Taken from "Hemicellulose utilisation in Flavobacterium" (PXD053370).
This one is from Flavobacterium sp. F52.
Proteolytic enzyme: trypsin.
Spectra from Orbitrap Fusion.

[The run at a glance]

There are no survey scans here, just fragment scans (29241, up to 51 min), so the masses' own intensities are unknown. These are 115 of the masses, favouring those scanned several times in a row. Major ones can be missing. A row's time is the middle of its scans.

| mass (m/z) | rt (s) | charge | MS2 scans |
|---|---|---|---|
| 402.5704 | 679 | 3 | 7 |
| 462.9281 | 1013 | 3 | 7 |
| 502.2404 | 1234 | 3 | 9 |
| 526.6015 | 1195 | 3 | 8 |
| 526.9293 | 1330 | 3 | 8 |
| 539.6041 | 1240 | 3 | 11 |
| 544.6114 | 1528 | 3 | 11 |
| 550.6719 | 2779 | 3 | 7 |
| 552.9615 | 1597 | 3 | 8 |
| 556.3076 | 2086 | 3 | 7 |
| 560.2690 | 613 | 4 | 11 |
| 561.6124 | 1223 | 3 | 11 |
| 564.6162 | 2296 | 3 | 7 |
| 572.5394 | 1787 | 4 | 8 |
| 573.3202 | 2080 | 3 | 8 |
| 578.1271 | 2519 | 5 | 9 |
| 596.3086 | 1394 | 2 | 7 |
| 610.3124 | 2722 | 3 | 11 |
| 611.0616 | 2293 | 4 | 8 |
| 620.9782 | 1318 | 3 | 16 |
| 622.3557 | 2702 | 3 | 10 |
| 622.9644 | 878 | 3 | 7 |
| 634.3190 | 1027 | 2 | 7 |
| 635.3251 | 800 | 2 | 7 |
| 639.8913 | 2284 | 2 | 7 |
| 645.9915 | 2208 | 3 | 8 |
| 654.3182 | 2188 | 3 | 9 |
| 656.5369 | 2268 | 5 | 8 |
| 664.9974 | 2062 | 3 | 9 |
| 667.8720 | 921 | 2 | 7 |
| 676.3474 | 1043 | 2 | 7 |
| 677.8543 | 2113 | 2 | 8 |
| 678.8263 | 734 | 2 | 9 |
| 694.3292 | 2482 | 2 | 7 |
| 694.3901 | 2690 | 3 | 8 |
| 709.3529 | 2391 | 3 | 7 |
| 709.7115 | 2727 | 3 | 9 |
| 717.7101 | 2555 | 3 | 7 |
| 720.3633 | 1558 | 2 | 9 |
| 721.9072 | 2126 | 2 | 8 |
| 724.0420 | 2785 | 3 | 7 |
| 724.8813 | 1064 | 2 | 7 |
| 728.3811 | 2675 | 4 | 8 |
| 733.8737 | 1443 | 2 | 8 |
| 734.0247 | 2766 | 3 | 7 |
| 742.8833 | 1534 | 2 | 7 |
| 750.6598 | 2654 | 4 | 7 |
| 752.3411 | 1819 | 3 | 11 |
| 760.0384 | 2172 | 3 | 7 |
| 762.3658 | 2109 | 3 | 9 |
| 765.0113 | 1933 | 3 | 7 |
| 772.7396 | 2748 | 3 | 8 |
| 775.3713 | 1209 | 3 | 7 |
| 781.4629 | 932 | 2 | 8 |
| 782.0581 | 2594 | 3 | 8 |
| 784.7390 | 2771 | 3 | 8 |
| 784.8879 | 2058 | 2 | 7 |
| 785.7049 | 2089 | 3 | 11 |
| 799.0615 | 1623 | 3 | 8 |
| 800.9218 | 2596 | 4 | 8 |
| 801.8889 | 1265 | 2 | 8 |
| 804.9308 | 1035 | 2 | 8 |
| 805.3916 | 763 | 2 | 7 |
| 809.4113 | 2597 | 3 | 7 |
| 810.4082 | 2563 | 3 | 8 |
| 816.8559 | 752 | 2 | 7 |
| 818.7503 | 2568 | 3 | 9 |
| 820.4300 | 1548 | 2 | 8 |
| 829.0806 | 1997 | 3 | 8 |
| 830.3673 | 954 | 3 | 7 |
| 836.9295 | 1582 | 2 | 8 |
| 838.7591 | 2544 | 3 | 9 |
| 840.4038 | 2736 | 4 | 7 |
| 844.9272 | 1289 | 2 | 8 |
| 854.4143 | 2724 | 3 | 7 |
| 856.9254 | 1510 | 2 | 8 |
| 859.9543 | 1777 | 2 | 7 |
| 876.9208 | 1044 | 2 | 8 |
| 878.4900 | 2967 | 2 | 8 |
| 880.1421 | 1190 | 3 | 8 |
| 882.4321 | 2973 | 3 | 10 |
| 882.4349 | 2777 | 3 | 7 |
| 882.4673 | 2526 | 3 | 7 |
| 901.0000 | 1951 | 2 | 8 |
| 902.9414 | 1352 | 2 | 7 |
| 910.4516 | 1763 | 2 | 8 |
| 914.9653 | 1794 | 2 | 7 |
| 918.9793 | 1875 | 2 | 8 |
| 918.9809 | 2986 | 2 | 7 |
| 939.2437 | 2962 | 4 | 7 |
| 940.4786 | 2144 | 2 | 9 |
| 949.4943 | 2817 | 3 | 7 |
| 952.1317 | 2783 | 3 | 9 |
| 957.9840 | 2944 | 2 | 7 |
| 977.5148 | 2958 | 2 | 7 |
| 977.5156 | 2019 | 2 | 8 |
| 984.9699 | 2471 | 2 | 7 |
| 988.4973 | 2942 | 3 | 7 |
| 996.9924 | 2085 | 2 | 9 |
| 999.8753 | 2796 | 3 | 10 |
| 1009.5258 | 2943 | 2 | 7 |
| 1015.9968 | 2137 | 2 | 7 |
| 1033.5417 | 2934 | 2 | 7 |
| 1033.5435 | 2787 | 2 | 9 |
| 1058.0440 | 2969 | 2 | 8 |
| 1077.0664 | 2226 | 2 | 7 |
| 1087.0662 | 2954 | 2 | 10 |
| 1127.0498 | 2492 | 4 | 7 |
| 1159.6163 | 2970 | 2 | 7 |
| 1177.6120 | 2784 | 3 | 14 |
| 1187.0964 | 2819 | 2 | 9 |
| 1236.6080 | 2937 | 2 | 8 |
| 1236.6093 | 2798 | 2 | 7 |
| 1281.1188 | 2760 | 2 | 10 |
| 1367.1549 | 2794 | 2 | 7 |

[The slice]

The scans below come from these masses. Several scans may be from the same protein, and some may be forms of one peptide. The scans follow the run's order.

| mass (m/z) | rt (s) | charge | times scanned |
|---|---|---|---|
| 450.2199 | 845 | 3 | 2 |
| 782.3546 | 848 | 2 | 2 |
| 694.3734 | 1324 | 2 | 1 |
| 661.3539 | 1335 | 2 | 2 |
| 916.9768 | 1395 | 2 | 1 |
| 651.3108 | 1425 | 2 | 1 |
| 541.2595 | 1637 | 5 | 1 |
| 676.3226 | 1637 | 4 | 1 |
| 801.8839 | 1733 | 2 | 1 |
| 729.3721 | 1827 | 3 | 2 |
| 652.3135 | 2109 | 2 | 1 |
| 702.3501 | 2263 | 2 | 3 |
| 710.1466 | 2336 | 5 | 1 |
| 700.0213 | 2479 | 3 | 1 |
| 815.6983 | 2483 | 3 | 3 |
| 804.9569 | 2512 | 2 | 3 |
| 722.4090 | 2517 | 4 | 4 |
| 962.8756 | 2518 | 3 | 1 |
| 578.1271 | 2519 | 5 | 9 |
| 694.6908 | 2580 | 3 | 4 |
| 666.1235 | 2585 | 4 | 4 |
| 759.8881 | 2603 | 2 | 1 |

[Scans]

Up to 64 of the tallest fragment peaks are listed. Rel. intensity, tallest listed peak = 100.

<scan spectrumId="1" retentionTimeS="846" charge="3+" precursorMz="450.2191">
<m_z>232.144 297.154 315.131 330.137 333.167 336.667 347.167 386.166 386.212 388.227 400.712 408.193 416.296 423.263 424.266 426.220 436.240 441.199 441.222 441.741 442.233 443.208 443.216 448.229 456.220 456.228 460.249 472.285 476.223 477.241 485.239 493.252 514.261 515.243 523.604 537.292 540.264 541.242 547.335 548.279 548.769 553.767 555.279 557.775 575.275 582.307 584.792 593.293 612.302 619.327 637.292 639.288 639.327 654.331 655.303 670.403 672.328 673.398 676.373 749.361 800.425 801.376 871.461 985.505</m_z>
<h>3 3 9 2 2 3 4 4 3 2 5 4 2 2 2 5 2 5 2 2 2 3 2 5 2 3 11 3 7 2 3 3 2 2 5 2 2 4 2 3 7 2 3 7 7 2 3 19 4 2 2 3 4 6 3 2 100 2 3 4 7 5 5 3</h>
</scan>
Shortlist:
* YAENAKPDLDGR | confident, 99%
Peaks accounted for: 232.144 is y2, 315.131 is int(AEN), 330.137 is y3-NH3, 336.667 is y6++, 347.167 is y3, 386.166 is int(AENA), 400.712 is y7++, 436.240 is y8++, 442.233 is y4-H2O, 460.249 is y4, 493.252 is y9++, 548.769 is y10-H2O++, 557.775 is y10++, 575.275 is y5, 584.792 is y11-NH3++, 593.293 is y11++, 654.331 is y6-H2O, 655.303 is y6-NH3, 672.328 is y6, 800.425 is y7, 871.461 is y8, 985.505 is y9

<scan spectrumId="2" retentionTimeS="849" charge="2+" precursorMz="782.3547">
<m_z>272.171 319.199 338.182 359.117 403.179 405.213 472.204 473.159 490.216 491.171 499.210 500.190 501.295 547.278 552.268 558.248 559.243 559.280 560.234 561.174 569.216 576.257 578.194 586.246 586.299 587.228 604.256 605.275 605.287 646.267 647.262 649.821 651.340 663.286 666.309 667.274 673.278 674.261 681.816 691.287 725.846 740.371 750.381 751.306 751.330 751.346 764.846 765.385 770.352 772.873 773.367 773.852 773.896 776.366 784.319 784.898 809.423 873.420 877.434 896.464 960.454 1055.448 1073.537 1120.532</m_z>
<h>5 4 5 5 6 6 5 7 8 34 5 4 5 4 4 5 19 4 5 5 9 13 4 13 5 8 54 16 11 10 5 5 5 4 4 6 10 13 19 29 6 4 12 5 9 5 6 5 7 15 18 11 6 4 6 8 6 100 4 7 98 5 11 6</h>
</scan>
Shortlist:
* NSSSDISPTAGQM[+15.9949]PR | fairly confident, 90%
Peaks accounted for: 272.171 is y2, 359.117 is b4-NH3, 403.179 is int(SSDI), 473.159 is b5-H2O, 491.171 is b5, 576.257 is a6, 586.246 is b6-H2O, 587.228 is b6-NH3, 604.256 is b6, 649.821 is y13-CH4SO++, 673.278 is b7-H2O, 674.261 is b7-NH3, 681.816 is y13++, 691.287 is b7, 776.366 is y7, 809.423 is y8-CH4SO, 873.420 is y8, 960.454 is y9, 1073.537 is y10

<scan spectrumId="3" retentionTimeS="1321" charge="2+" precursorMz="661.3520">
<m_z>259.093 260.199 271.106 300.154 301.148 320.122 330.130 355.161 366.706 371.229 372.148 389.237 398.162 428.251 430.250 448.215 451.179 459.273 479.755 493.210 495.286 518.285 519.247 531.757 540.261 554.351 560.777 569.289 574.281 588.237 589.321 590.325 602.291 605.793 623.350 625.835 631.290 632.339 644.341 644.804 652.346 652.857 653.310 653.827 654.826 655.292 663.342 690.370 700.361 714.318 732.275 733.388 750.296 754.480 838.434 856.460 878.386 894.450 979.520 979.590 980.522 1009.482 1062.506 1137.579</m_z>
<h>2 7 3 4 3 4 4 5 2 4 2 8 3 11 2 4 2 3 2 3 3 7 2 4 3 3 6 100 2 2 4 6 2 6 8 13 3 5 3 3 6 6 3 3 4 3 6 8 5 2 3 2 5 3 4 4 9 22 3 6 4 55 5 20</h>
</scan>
Shortlist:
* AIKDGFTAEELK | confident, 99%
Peaks accounted for: 259.093 is int(EE), 260.199 is y2, 301.148 is int(KDG), 320.122 is int(DGF), 330.130 is int(AEE), 371.229 is y3-H2O, 389.237 is y3, 428.251 is b4, 518.285 is y4, 531.757 is b10++, 560.777 is y10-NH3++, 569.289 is y10++, 589.321 is y5, 625.835 is y11++, 632.339 is b6, 652.346 is parent-H2O++, 690.370 is y6, 733.388 is b7, 894.450 is y8, 1009.482 is y9, 1062.506 is b10, 1137.579 is y10

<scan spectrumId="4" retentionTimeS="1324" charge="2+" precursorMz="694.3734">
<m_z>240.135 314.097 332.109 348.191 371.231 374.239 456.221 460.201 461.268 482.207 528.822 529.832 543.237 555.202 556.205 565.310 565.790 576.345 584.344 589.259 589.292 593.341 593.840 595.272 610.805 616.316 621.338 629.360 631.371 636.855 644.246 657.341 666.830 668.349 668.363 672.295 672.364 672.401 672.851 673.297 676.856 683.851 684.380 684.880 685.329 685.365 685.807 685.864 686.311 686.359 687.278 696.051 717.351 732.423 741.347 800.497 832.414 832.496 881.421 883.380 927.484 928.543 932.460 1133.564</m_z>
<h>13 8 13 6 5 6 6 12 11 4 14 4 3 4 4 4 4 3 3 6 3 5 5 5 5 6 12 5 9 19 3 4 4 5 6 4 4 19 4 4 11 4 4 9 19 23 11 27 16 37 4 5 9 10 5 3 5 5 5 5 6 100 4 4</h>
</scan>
Shortlist:
* N[+0.9840]SEKPVTAVLGGSK | confident, 99%
Peaks accounted for: 314.097 is b3-H2O, 332.109 is b3, 348.191 is y4, 460.201 is b4, 461.268 is y5, 528.822 is y11++, 584.344 is y12-H2O++, 593.341 is y12++, 593.840 is y12++ 13C, 631.371 is y7, 636.855 is y13++, 685.365 is parent-H2O++, 685.864 is parent-NH3++, 732.423 is y8, 927.484 is b9, 928.543 is y10

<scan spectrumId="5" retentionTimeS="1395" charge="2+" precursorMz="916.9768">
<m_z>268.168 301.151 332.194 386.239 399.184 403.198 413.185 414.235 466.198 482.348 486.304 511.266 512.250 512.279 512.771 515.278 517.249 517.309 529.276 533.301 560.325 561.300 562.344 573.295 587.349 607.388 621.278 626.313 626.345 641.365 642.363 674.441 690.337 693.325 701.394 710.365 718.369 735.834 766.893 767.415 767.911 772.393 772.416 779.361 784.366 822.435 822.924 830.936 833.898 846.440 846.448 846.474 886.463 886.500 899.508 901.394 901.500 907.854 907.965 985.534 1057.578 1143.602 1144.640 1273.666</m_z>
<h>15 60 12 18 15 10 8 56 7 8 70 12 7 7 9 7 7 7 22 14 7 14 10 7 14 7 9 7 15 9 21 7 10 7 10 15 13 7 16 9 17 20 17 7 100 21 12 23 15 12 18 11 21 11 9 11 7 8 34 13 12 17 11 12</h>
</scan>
Shortlist:
* TAQIFESAVNANTPNKK | confident, 99%
Peaks accounted for: 301.151 is b3, 386.239 is a4, 414.235 is b4, 486.304 is y4, 561.300 is b5, 587.349 is y5, 690.337 is b6, 701.394 is y6, 710.365 is y13++, 766.893 is y14++, 772.416 is y7, 822.435 is y15-NH3++, 830.936 is y15++, 886.463 is y8, 907.965 is parent-H2O++, 985.534 is y9, 1143.602 is y11

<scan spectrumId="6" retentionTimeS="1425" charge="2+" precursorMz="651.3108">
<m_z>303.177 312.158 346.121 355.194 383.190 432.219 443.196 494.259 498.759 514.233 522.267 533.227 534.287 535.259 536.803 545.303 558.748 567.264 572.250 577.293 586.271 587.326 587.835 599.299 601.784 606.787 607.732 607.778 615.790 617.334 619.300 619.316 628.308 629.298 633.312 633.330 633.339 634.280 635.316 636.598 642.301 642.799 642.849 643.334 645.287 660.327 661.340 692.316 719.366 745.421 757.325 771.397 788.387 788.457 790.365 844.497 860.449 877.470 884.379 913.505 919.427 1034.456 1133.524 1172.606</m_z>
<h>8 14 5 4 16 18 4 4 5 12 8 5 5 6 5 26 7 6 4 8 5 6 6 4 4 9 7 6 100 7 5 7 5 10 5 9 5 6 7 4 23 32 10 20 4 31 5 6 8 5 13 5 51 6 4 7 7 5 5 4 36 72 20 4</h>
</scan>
Shortlist:
* APVDMQDIEQR | confident, 99%
Peaks accounted for: 303.177 is y2, 355.194 is a4, 383.190 is b4, 432.219 is y3, 443.196 is int(PVDM), 514.233 is b5, 545.303 is y4, 558.748 is y9-NH3++, 567.264 is y9++, 606.787 is y10-H2O++, 615.790 is y10++, 642.799 is parent-NH3++, 660.327 is y5, 757.325 is b7, 788.387 is y6, 919.427 is y7, 1034.456 is y8, 1133.524 is y9
Probable co-eluting peptide: ETDIVKPLMEK, 2+, precursor 651.85. Ions: 346.121 is b3, 617.334 is y5, 745.421 is y6, 844.497 is y7

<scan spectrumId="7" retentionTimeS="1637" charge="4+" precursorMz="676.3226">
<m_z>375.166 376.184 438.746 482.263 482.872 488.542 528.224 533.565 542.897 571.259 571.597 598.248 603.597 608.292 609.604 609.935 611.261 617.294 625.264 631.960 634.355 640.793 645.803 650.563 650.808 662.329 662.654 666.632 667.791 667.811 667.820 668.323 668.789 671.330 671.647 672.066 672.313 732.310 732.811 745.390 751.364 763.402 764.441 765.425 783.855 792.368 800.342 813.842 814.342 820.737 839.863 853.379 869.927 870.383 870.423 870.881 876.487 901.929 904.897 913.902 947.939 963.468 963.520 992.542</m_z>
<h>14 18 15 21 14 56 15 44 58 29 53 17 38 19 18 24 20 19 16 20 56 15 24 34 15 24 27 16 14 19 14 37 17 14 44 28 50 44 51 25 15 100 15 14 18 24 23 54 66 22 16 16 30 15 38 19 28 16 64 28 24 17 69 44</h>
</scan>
Shortlist:
* NQHVYHGGNFHGDYISLEMDKLK | fairly confident, 90%
Peaks accounted for: 375.166 is int(MDK), 438.746 is y7++, 482.263 is y8++, 488.542 is b13+++, 542.897 is b14+++, 609.604 is b16+++, 609.935 is b16+++ 13C, 625.264 is b5-NH3, 634.355 is y5, 672.066 is parent-NH3++++, 672.313 is parent-NH3++++ 13C, 732.310 is b13++, 732.811 is b13++ 13C, 745.390 is y6-H2O, 763.402 is y6, 813.842 is b14++, 814.342 is b14++ 13C, 820.737 is y21+++, 870.383 is b15++, 870.881 is b15++ 13C, 876.487 is y7, 904.897 is b16-H2O++, 913.902 is b16++, 963.520 is y8

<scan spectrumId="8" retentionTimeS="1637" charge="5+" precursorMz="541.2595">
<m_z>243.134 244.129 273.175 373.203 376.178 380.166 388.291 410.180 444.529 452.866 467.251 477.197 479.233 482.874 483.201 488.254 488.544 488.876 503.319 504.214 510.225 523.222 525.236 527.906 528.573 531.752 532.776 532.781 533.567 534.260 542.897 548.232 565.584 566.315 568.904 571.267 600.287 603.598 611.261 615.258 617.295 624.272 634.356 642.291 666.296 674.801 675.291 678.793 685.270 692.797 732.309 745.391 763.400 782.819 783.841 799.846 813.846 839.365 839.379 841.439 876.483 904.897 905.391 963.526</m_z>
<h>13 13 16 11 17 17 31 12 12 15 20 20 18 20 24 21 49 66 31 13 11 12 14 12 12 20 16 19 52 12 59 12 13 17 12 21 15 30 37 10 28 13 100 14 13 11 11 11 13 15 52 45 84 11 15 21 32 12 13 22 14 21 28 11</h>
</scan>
The same neutral mass as scan 7, in a different charge state and at about the same time. Recurring here: that scan's b13++, b13+++, b14++, b14+++, y5, y6, y7 and y8.
Shortlist:
* NQHVYHGGNFHGDYISLEMDKLK | confident, 99%
Peaks accounted for: 243.134 is int(LE), 244.129 is int(DK), 373.203 is y6-H2O++, 380.166 is b3, 388.291 is y3, 410.180 is b7-NH3++, 479.233 is b4, 488.254 is int(MDKL), 488.544 is b13+++, 488.876 is b13+++ 13C, 503.319 is y4, 504.214 is int(EMDK), 542.897 is b14+++, 634.356 is y5, 642.291 is b5, 666.296 is b12-NH3++, 674.801 is b12++, 732.309 is b13++, 745.391 is y6-H2O, 763.400 is y6, 813.846 is b14++, 876.483 is y7, 904.897 is b16-H2O++, 905.391 is b16-NH3++, 963.526 is y8

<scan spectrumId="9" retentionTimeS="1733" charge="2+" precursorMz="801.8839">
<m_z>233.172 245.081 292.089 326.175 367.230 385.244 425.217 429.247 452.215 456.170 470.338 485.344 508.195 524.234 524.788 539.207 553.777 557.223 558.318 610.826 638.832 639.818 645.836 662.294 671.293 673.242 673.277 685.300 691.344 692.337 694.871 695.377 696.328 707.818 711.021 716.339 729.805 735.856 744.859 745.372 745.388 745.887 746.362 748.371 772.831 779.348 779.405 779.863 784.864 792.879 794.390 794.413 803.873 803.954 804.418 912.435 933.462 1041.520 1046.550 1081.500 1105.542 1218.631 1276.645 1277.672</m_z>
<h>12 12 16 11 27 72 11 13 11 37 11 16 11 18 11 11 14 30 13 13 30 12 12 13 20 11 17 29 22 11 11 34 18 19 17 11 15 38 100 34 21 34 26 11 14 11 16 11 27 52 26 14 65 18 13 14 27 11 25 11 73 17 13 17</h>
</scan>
Shortlist:
* NPDETLEIWDKDK | confident, 99%
Peaks accounted for: 456.170 is b4, 539.207 is b5-H2O, 557.223 is b5, 638.832 is y10++, 685.300 is int(PDETLE), 691.344 is y5, 696.328 is y11++, 735.856 is y12-H2O++, 744.859 is y12++, 792.879 is parent-H2O++, 804.418 is y6, 912.435 is b8, 933.462 is y7, 1046.550 is y8, 1081.500 is b9-NH3, 1276.645 is y10

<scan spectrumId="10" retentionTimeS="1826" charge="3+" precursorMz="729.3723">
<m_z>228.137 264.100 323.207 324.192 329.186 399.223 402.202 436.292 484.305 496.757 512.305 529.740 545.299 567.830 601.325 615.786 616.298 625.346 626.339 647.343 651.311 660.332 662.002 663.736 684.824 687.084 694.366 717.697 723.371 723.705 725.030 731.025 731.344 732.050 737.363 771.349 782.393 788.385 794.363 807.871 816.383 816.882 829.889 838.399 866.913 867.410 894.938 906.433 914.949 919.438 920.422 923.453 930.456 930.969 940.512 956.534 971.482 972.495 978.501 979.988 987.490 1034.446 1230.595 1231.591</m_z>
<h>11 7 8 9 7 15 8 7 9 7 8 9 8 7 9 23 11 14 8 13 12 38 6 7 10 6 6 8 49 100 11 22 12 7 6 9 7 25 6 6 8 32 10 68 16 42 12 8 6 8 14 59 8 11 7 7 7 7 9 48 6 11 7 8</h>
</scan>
Against scan 6, this peptide measures about 884.49 Da heavier. Recurring here: scan 6's y4, y5, y6, y7, y8 and y10++.
Shortlist:
* QVILTSDKAPVDMQDIEQR | confident, 99%
Peaks accounted for: 228.137 is b2, 323.207 is b3-H2O, 324.192 is b3-NH3, 436.292 is b4-H2O, 545.299 is y4, 567.830 is b11-H2O++, 615.786 is y10++, 625.346 is b6-NH3, 651.311 is y11++, 660.332 is y5, 723.371 is parent-H2O+++, 723.705 is parent-NH3+++, 771.349 is y6-NH3, 788.385 is y6, 807.871 is y14-NH3++, 816.383 is y14++, 866.913 is y15++, 914.949 is y16-NH3++, 919.438 is y7, 923.453 is y16++, 956.534 is b9, 971.482 is y17-NH3++, 979.988 is y17++, 1034.446 is y8, 1230.595 is y10, 1231.591 is y10 13C

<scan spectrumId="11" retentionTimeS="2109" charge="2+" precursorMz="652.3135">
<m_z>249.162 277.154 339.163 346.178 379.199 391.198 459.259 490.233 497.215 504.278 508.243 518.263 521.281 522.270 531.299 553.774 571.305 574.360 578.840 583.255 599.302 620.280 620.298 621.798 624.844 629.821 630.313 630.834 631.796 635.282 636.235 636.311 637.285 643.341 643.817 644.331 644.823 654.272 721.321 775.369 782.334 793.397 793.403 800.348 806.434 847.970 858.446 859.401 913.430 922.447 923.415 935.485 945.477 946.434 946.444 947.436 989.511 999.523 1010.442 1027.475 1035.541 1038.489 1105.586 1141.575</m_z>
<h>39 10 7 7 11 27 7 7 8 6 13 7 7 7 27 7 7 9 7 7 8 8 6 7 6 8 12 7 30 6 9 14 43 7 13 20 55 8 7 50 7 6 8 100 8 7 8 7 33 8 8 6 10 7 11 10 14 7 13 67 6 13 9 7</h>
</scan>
Shortlist:
* YLNLYEEMTK | confident, 99%
Peaks accounted for: 249.162 is a2, 277.154 is b2, 379.199 is y3, 391.198 is b3, 490.233 is y4-H2O, 504.278 is b4, 508.243 is y4, 637.285 is y5, 782.334 is y6-H2O, 800.348 is y6, 913.430 is y7, 1010.442 is y8-NH3, 1027.475 is y8

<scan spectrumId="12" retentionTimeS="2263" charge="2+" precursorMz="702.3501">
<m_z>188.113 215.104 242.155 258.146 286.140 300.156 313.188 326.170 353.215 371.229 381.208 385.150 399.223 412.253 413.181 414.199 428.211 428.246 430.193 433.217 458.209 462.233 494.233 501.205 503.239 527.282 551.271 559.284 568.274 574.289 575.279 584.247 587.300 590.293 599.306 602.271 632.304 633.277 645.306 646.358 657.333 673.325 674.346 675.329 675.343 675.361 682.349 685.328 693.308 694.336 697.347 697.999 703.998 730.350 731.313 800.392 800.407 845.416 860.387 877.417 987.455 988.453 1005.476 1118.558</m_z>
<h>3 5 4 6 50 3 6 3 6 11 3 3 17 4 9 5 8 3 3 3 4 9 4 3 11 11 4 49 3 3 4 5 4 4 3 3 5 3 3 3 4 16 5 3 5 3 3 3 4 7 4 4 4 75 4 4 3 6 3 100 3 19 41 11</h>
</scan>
Shortlist:
* VDALQFGNPWEK | confident, 99%
Peaks accounted for: 215.104 is b2, 258.146 is a3, 286.140 is b3, 300.156 is int(DAL), 313.188 is int(ALQ), 371.229 is a4, 381.208 is b4-H2O, 399.223 is b4, 413.181 is int(PWE), 428.211 is int(DALQ), 462.233 is y3, 494.233 is y8-H2O++, 503.239 is y8++, 527.282 is b5, 551.271 is y9-NH3++, 559.284 is y4, 646.358 is a6, 657.333 is b6-NH3, 673.325 is y5, 674.346 is b6, 730.350 is y6, 845.416 is b8, 860.387 is y7-NH3, 877.417 is y7, 987.455 is y8-H2O, 988.453 is y8-NH3, 1005.476 is y8, 1118.558 is y9

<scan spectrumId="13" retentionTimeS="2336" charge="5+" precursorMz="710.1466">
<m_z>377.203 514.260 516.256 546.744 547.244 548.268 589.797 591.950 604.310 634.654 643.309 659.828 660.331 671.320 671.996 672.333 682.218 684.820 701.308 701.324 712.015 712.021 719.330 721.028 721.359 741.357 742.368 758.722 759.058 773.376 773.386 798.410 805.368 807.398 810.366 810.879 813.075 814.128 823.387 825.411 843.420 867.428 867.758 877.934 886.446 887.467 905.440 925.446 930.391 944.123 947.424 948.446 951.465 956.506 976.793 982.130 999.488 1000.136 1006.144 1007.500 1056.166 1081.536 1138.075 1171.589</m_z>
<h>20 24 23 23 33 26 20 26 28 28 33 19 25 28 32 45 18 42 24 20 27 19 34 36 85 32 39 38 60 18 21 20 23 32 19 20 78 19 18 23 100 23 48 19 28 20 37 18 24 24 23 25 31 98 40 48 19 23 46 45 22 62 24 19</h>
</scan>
Shortlist:
* FLNSAADNNYYLFLEHDAHNQIITVEHTEK | fairly confident, 90%
Peaks accounted for: 377.203 is y3, 514.260 is y4, 604.310 is b6, 643.309 is y5, 671.996 is y17+++, 672.333 is y17+++ 13C, 701.324 is b7-H2O, 719.330 is b7, 721.028 is y18+++, 721.359 is y18+++ 13C, 742.368 is y6, 758.722 is y19+++, 759.058 is y19+++ 13C, 813.075 is y20+++, 825.411 is y7-H2O, 843.420 is y7, 867.428 is y21+++, 867.758 is y21+++ 13C, 877.934 is y15-NH3++, 886.446 is y15++, 905.440 is y22+++, 930.391 is b9-NH3, 947.424 is b9, 948.446 is b16-NH3++, 956.506 is y8, 1007.500 is y17++

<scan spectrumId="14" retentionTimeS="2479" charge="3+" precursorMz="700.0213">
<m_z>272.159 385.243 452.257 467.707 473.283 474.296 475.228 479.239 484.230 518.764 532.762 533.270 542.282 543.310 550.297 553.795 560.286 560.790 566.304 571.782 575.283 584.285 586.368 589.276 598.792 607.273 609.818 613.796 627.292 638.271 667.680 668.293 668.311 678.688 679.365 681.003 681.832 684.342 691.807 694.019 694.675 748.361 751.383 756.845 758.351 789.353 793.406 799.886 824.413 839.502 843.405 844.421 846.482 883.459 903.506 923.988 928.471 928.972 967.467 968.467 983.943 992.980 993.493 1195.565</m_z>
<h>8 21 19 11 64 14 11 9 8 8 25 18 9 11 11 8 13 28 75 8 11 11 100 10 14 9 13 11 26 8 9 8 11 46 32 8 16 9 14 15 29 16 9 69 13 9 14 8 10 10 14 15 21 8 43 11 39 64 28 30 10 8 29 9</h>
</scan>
Shortlist:
* LEGIWHSGSPMGM[+15.9949]IINAIR | confident, 98%
Peaks accounted for: 272.159 is a3, 452.257 is y8++, 473.283 is y4, 475.228 is b9-H2O++, 484.230 is b9++, 532.762 is b10++, 566.304 is y10++, 586.368 is y5, 589.276 is b11-H2O++, 609.818 is y11++, 678.688 is parent-CH4SO+++, 694.019 is parent-H2O+++, 756.845 is b14++, 843.405 is y15++, 846.482 is y7, 903.506 is y8, 928.471 is y17++, 928.972 is y17++ 13C, 967.467 is b9, 968.467 is b9 13C, 992.980 is y18++, 1195.565 is b11

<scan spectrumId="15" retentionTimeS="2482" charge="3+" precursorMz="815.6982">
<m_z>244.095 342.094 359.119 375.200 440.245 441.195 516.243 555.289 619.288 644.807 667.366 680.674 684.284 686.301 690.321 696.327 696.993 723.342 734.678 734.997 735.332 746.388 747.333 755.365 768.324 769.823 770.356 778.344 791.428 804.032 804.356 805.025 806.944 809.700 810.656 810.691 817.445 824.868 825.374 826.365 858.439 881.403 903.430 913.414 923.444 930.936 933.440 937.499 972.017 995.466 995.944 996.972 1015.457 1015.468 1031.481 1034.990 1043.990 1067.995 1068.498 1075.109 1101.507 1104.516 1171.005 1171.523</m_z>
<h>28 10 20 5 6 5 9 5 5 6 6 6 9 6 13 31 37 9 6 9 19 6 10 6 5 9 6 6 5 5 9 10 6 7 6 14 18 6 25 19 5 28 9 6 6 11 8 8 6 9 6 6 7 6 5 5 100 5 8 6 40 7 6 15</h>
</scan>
Shortlist:
* NEDPEVILDEMEQGVEGHNYK | confident, 98%
Peaks accounted for: 244.095 is b2, 342.094 is b3-NH3, 359.119 is b3, 441.195 is int(DPEV), 516.243 is y9++, 667.366 is int(PEVILD), 684.284 is b6, 696.327 is y18+++, 747.333 is y6, 768.324 is y13++, 809.700 is parent-H2O+++, 824.868 is y14++, 881.403 is y15++, 903.430 is y8, 930.936 is y16++, 995.466 is y17++, 1031.481 is y9, 1034.990 is y18-H2O++, 1043.990 is y18++, 1101.507 is y19++

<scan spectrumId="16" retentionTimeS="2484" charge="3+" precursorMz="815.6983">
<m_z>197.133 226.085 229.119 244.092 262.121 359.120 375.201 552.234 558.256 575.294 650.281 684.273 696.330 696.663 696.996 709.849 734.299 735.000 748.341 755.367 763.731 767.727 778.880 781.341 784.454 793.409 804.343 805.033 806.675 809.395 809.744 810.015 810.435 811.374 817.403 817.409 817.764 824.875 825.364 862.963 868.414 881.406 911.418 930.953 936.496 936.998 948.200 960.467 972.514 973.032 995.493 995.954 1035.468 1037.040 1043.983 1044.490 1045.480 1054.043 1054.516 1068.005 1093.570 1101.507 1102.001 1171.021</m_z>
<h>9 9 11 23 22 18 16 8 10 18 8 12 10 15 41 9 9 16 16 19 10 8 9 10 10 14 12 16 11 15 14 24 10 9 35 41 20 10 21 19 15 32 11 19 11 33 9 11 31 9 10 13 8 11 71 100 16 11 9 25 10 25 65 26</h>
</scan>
The same precursor as scan 15 and at about the same time. Shared peaks include scan 15's b3, b6, y14++, y15++, y16++, y18++, y18+++ and y19++.
Shortlist:
* NEDPEVILDEMEQGVEGHNYK | fairly confident, 90%
Peaks accounted for: 226.085 is b2-H2O, 244.092 is b2, 359.120 is b3, 684.273 is b6, 696.330 is y18+++, 696.663 is y18+++ 13C, 810.015 is parent-NH3+++, 824.875 is y14++, 881.406 is y15++, 930.953 is y16++, 1035.468 is y18-NH3++, 1043.983 is y18++, 1044.490 is y18++ 13C, 1101.507 is y19++, 1102.001 is y19++ 13C

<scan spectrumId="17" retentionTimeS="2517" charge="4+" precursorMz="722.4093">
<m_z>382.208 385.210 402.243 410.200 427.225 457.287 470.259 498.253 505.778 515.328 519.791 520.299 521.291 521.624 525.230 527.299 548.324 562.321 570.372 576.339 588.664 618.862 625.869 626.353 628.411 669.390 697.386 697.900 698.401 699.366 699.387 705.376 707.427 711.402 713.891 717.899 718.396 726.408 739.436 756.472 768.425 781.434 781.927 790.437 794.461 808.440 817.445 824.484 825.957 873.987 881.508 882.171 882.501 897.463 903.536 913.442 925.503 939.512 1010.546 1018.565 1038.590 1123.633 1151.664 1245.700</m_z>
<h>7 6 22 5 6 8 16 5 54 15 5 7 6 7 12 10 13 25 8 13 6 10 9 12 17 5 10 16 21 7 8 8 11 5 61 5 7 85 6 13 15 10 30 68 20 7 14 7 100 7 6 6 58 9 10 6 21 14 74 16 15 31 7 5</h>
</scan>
Shortlist:
* IEAAKPTIDAILAQGGSVILMSHLGRPK | confident, 99%
Peaks accounted for: 385.210 is b4, 457.287 is y4, 470.259 is b9++, 498.253 is int(PTIDA), 505.778 is b10++, 519.791 is y9++, 527.299 is y15+++, 562.321 is b11++, 570.372 is y5, 576.339 is y10++, 588.664 is y17+++, 618.862 is b12++, 625.869 is y11++, 626.353 is y18+++, 669.390 is y12++, 697.900 is y13++, 698.401 is y13++ 13C, 707.427 is y6, 711.402 is b7, 717.899 is parent-H2O++++, 726.408 is y14++, 781.434 is y15-H2O++, 781.927 is y15-NH3++, 790.437 is y15++, 794.461 is y7, 817.445 is y16-NH3++, 824.484 is b8, 825.957 is y16++, 873.987 is y17-NH3++, 882.171 is y26+++, 882.501 is y17++, 925.503 is y8, 939.512 is b9, 1010.546 is b10, 1038.590 is y9, 1123.633 is b11, 1151.664 is y10
Probable co-eluting peptide: QAGGLDFQLLGIGR, 2+, precursor 722.90. Ions: 402.243 is y4, 515.328 is y5, 628.411 is y6, 756.472 is y7, 903.536 is y8, 1018.565 is y9, 1245.700 is y12

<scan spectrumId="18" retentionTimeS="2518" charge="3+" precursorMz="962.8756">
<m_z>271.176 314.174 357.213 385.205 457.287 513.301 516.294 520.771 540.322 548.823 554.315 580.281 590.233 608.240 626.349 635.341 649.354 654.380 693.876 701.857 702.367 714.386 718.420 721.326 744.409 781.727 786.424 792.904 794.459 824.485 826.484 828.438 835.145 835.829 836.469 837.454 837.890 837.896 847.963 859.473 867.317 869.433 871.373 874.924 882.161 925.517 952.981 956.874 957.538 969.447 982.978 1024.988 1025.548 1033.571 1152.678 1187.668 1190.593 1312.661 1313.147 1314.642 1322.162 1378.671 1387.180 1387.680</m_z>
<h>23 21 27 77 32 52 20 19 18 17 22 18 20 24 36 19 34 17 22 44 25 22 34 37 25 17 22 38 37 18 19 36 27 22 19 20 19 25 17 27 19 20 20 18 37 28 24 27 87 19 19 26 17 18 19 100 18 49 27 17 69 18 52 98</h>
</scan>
The same neutral mass as scan 17, in a different charge state and at about the same time. The peaks in common include that scan's b4, b8, y4, y7 and y8.
Shortlist:
* IEAAKPTIDAILAQGGSVILMSHLGRPK | fairly confident, 90%
Peaks accounted for: 271.176 is int(AAK), 314.174 is b3, 357.213 is a4, 385.205 is b4, 457.287 is y4, 513.301 is b5, 654.380 is b13++, 718.420 is b14++, 794.459 is y7, 824.485 is b8, 859.473 is b18-H2O++, 925.517 is y8, 956.874 is parent-H2O+++, 1187.668 is y23++

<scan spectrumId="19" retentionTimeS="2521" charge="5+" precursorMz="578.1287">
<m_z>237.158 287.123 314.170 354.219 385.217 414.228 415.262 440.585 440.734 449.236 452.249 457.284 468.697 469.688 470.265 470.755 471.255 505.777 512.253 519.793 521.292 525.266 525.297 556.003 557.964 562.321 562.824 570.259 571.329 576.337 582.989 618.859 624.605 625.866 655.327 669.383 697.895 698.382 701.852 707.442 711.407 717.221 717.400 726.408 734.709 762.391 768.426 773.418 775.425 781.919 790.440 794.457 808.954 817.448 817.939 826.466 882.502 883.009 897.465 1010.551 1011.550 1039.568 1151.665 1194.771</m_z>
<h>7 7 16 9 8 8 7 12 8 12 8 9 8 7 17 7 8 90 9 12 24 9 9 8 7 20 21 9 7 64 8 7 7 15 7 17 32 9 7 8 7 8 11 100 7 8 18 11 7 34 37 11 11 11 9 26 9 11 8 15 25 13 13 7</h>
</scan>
Same neutral mass as scan 17, at another charge and at about the same time. Shared peaks include scan 17's y10, y10++, y11++, y12++, y13++, y14++, y15++ and y17++.
Shortlist:
* IEAAKPTIDAILAQGGSVILMSHLGRPK | confident, 99%
Peaks accounted for: 314.170 is b3, 354.219 is y6++, 457.284 is y4, 470.265 is b9++, 505.777 is b10++, 519.793 is y9++, 562.321 is b11++, 562.824 is b11++ 13C, 576.337 is y10++, 618.859 is b12++, 625.866 is y11++, 669.383 is y12++, 697.895 is y13++, 707.442 is y6, 711.407 is b7, 717.400 is y14-H2O++, 726.408 is y14++, 775.425 is b16++, 781.919 is y15-NH3++, 790.440 is y15++, 794.457 is y7, 817.448 is y16-NH3++, 882.502 is y17++, 883.009 is y17++ 13C, 1010.551 is b10, 1151.665 is y10

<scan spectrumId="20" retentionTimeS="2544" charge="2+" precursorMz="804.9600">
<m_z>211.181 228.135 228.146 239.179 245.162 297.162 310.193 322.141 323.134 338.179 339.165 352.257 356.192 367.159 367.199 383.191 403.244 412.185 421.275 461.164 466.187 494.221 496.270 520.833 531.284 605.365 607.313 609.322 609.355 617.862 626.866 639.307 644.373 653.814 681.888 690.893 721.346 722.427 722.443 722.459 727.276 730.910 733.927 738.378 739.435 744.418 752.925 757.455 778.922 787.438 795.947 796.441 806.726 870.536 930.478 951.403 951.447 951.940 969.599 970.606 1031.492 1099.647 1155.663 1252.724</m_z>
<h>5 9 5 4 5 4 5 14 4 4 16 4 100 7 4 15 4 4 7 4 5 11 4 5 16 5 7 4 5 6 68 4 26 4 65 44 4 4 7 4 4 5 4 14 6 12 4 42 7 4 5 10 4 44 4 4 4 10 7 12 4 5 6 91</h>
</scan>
Shortlist:
* NLQPGEVLLLENLR at M+1 | fairly confident, 90%
Peaks accounted for: 228.135 is b2, 338.179 is b3-H2O, 339.165 is b3-NH3, 356.192 is b3, 383.191 is int(PGEV), 412.185 is int(QPGE), 531.284 is y4, 617.862 is y11-H2O++, 626.866 is y11++, 639.307 is b6, 644.373 is y5, 681.888 is y12-H2O++, 690.893 is y12++, 721.346 is b7-NH3, 738.378 is b7, 739.435 is y6-H2O, 757.455 is y6, 795.947 is parent-NH3++, 870.536 is y7, 969.599 is y8, 970.606 is y8 13C, 1155.663 is y10, 1252.724 is y11

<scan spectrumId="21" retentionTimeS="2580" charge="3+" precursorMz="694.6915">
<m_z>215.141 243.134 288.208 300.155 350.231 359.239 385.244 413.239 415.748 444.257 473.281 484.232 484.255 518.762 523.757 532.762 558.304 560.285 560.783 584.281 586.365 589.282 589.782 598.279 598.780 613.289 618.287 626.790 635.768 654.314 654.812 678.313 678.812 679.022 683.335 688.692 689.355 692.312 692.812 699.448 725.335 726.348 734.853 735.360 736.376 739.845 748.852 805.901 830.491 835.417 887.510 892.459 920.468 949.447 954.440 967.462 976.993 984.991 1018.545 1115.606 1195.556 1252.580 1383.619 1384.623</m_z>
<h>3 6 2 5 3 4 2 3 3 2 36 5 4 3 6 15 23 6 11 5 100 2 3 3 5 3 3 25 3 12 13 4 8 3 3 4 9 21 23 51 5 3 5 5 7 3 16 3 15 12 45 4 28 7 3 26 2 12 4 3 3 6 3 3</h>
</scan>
Relative to scan 14, the neutral mass is about 15.99 Da lighter. Shared peaks include that scan's b9, b9++, b10++, b11, y4 and y5. Shifted by that mass, divided by the ion's charge: that scan's b14++ to 748.852, y7 to 830.491, y8 to 887.510, y8++ to 444.257, y10++ to 558.304.
Shortlist:
* LEGIWHSGSPMGMIINAIR | confident, 99%
Peaks accounted for: 215.141 is a2, 243.134 is b2, 300.155 is b3, 350.231 is y6++, 359.239 is y3, 385.244 is a4, 413.239 is b4, 415.748 is y7++, 444.257 is y8++, 473.281 is y4, 484.232 is b9++, 523.757 is b10-H2O++, 532.762 is b10++, 558.304 is y10++, 586.365 is y5, 589.282 is b11-H2O++, 589.782 is b11-H2O++ 13C, 598.279 is b11++, 626.790 is b12++, 688.692 is parent-H2O+++, 692.312 is b13++, 692.812 is b13++ 13C, 699.448 is y6, 736.376 is b6, 739.845 is b14-H2O++, 748.852 is b14++, 830.491 is y7, 835.417 is y15++, 887.510 is y8, 920.468 is y17++, 949.447 is b9-H2O, 967.462 is b9, 984.991 is y18++, 1018.545 is y9, 1115.606 is y10, 1195.556 is b11, 1252.580 is b12, 1383.619 is b13, 1384.623 is b13 13C

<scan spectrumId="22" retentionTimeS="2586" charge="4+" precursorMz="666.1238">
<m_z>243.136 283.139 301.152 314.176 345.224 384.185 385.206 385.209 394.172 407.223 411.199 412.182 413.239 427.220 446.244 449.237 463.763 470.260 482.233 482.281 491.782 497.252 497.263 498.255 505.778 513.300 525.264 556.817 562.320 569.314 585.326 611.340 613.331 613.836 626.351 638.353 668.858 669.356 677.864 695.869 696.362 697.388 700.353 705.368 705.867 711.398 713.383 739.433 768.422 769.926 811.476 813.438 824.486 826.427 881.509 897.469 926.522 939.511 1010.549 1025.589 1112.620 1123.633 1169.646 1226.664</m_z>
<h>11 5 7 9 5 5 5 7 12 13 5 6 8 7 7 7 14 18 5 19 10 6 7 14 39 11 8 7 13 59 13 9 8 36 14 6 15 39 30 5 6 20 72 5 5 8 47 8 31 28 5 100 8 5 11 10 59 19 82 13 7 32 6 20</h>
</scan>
Relative to scan 18, the neutral mass is about 225.14 Da lighter. Shared peaks include that scan's b4, b5 and b8. Shifted by that mass: scan 18's y7 to 569.314 (y5 here).
Shortlist:
* IEAAKPTIDAILAQGGSVILMSHLGR | confident, 99%
Peaks accounted for: 243.136 is b2, 301.152 is int(GGSV), 345.224 is y3, 385.209 is b4, 407.223 is y7++, 413.239 is int(IDAI), 427.220 is int(PTID), 463.763 is y8++, 470.260 is b9++, 482.281 is y4, 497.263 is b10-NH3++, 498.255 is int(PTIDA), 505.778 is b10++, 513.300 is b5, 556.817 is y10++, 562.320 is b11++, 569.314 is y5, 585.326 is y11++, 611.340 is int(PTIDAI), 613.331 is y18+++, 613.836 is y12++, 668.858 is y13-H2O++, 669.356 is y13-NH3++, 677.864 is y13++, 700.353 is y6, 711.398 is b7, 713.383 is y14++, 769.926 is y15++, 813.438 is y7, 824.486 is b8, 926.522 is y8, 939.511 is b9, 1010.549 is b10, 1025.589 is y9, 1112.620 is y10, 1123.633 is b11, 1169.646 is y11, 1226.664 is y12

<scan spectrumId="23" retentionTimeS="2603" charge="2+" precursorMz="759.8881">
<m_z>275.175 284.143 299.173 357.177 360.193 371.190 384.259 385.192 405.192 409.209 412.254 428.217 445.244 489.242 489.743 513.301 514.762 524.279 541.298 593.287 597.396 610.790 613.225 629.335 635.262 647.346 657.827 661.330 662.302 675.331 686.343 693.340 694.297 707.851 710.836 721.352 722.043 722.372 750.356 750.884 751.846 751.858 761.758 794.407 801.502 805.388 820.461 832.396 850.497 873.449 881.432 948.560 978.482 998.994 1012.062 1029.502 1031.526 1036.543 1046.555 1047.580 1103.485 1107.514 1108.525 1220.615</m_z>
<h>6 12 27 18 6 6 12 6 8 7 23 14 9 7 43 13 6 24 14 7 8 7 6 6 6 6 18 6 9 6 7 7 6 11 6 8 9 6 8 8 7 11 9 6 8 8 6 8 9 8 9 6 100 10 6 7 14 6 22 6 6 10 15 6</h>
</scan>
Shortlist:
* ALNIEPPFFWER | fairly confident, 90%
Peaks accounted for: 299.173 is b3, 357.177 is int(NIE), 384.259 is a4, 412.254 is b4, 489.743 is y7++, 513.301 is a5, 524.279 is b5-NH3, 541.298 is b5, 675.331 is int(PPFFW), 750.884 is parent-H2O++, 881.432 is y6, 978.482 is y7, 1107.514 is y8, 1220.615 is y9

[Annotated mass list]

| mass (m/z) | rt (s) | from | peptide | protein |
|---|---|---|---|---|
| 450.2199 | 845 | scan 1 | YAENAKPDLDGR | 3-methyl-2-oxobutanoate dehydrogenase (2-methylpropanoyl-transferring) (A0ABY0M5D7) |
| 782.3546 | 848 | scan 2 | NSSSDISPTAGQM[+15.9949]PR | 3-methyl-2-oxobutanoate dehydrogenase (2-methylpropanoyl-transferring) (A0ABY0M5D7) |
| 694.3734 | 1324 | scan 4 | N[+0.9840]SEKPVTAVLGGSK | pgk |
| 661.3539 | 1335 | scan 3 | AIKDGFTAEELK | - |
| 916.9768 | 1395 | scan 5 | TAQIFESAVNANTPNKK | - |
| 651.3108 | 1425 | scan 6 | APVDMQDIEQR | dnaA |
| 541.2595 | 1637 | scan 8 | NQHVYHGGNFHGDYISLEMDKLK | - |
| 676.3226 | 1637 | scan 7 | NQHVYHGGNFHGDYISLEMDKLK | - |
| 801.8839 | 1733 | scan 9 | NPDETLEIWDKDK | - |
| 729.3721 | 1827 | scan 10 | QVILTSDKAPVDMQDIEQR | dnaA |
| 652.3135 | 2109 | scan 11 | YLNLYEEMTK | panB |
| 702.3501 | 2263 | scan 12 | VDALQFGNPWEK | - |
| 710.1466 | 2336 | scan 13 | FLNSAADNNYYLFLEHDAHNQIITVEHTEK | - |
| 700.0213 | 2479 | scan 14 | LEGIWHSGSPMGM[+15.9949]IINAIR | 3-methyl-2-oxobutanoate dehydrogenase (2-methylpropanoyl-transferring) (A0ABY0M5D7) |
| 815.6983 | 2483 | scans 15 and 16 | NEDPEVILDEMEQGVEGHNYK | - |
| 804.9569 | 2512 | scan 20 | NLQPGEVLLLENLR at M+1 | - |
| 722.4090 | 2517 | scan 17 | IEAAKPTIDAILAQGGSVILMSHLGRPK | pgk |
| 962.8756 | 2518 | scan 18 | IEAAKPTIDAILAQGGSVILMSHLGRPK | pgk |
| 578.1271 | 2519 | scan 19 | IEAAKPTIDAILAQGGSVILMSHLGRPK | pgk |
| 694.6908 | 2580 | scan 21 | LEGIWHSGSPMGMIINAIR | 3-methyl-2-oxobutanoate dehydrogenase (2-methylpropanoyl-transferring) (A0ABY0M5D7) |
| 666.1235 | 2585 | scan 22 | IEAAKPTIDAILAQGGSVILMSHLGR | pgk |
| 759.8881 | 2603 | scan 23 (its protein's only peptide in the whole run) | ALNIEPPFFWER | DinB family protein (A0A444W1C6) (rests on one peptide) |

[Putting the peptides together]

- Scans 1, 2, 14 and 21: 3 peptides of 3-methyl-2-oxobutanoate dehydrogenase (2-methylpropanoyl-transferring) (SAMN02927916_0123, A0ABY0M5D7, Flavobacterium anhuiense). These scans cover residues 136-150, 461-472 and 587-605 of its 804 residues.
- Scans 4, 17, 18, 19 and 22: 3 peptides of Phosphoglycerate kinase (pgk, A0A444VWL8, Flavobacterium anhuiense). These scans cover residues 36-63 and 184-197 of its 395 residues.
- Scans 6 and 10: 2 peptides of Chromosomal replication initiator protein DnaA (dnaA, A0A1G5I4A6, Flavobacterium anhuiense). These scans cover residues 271-289 of its 475 residues.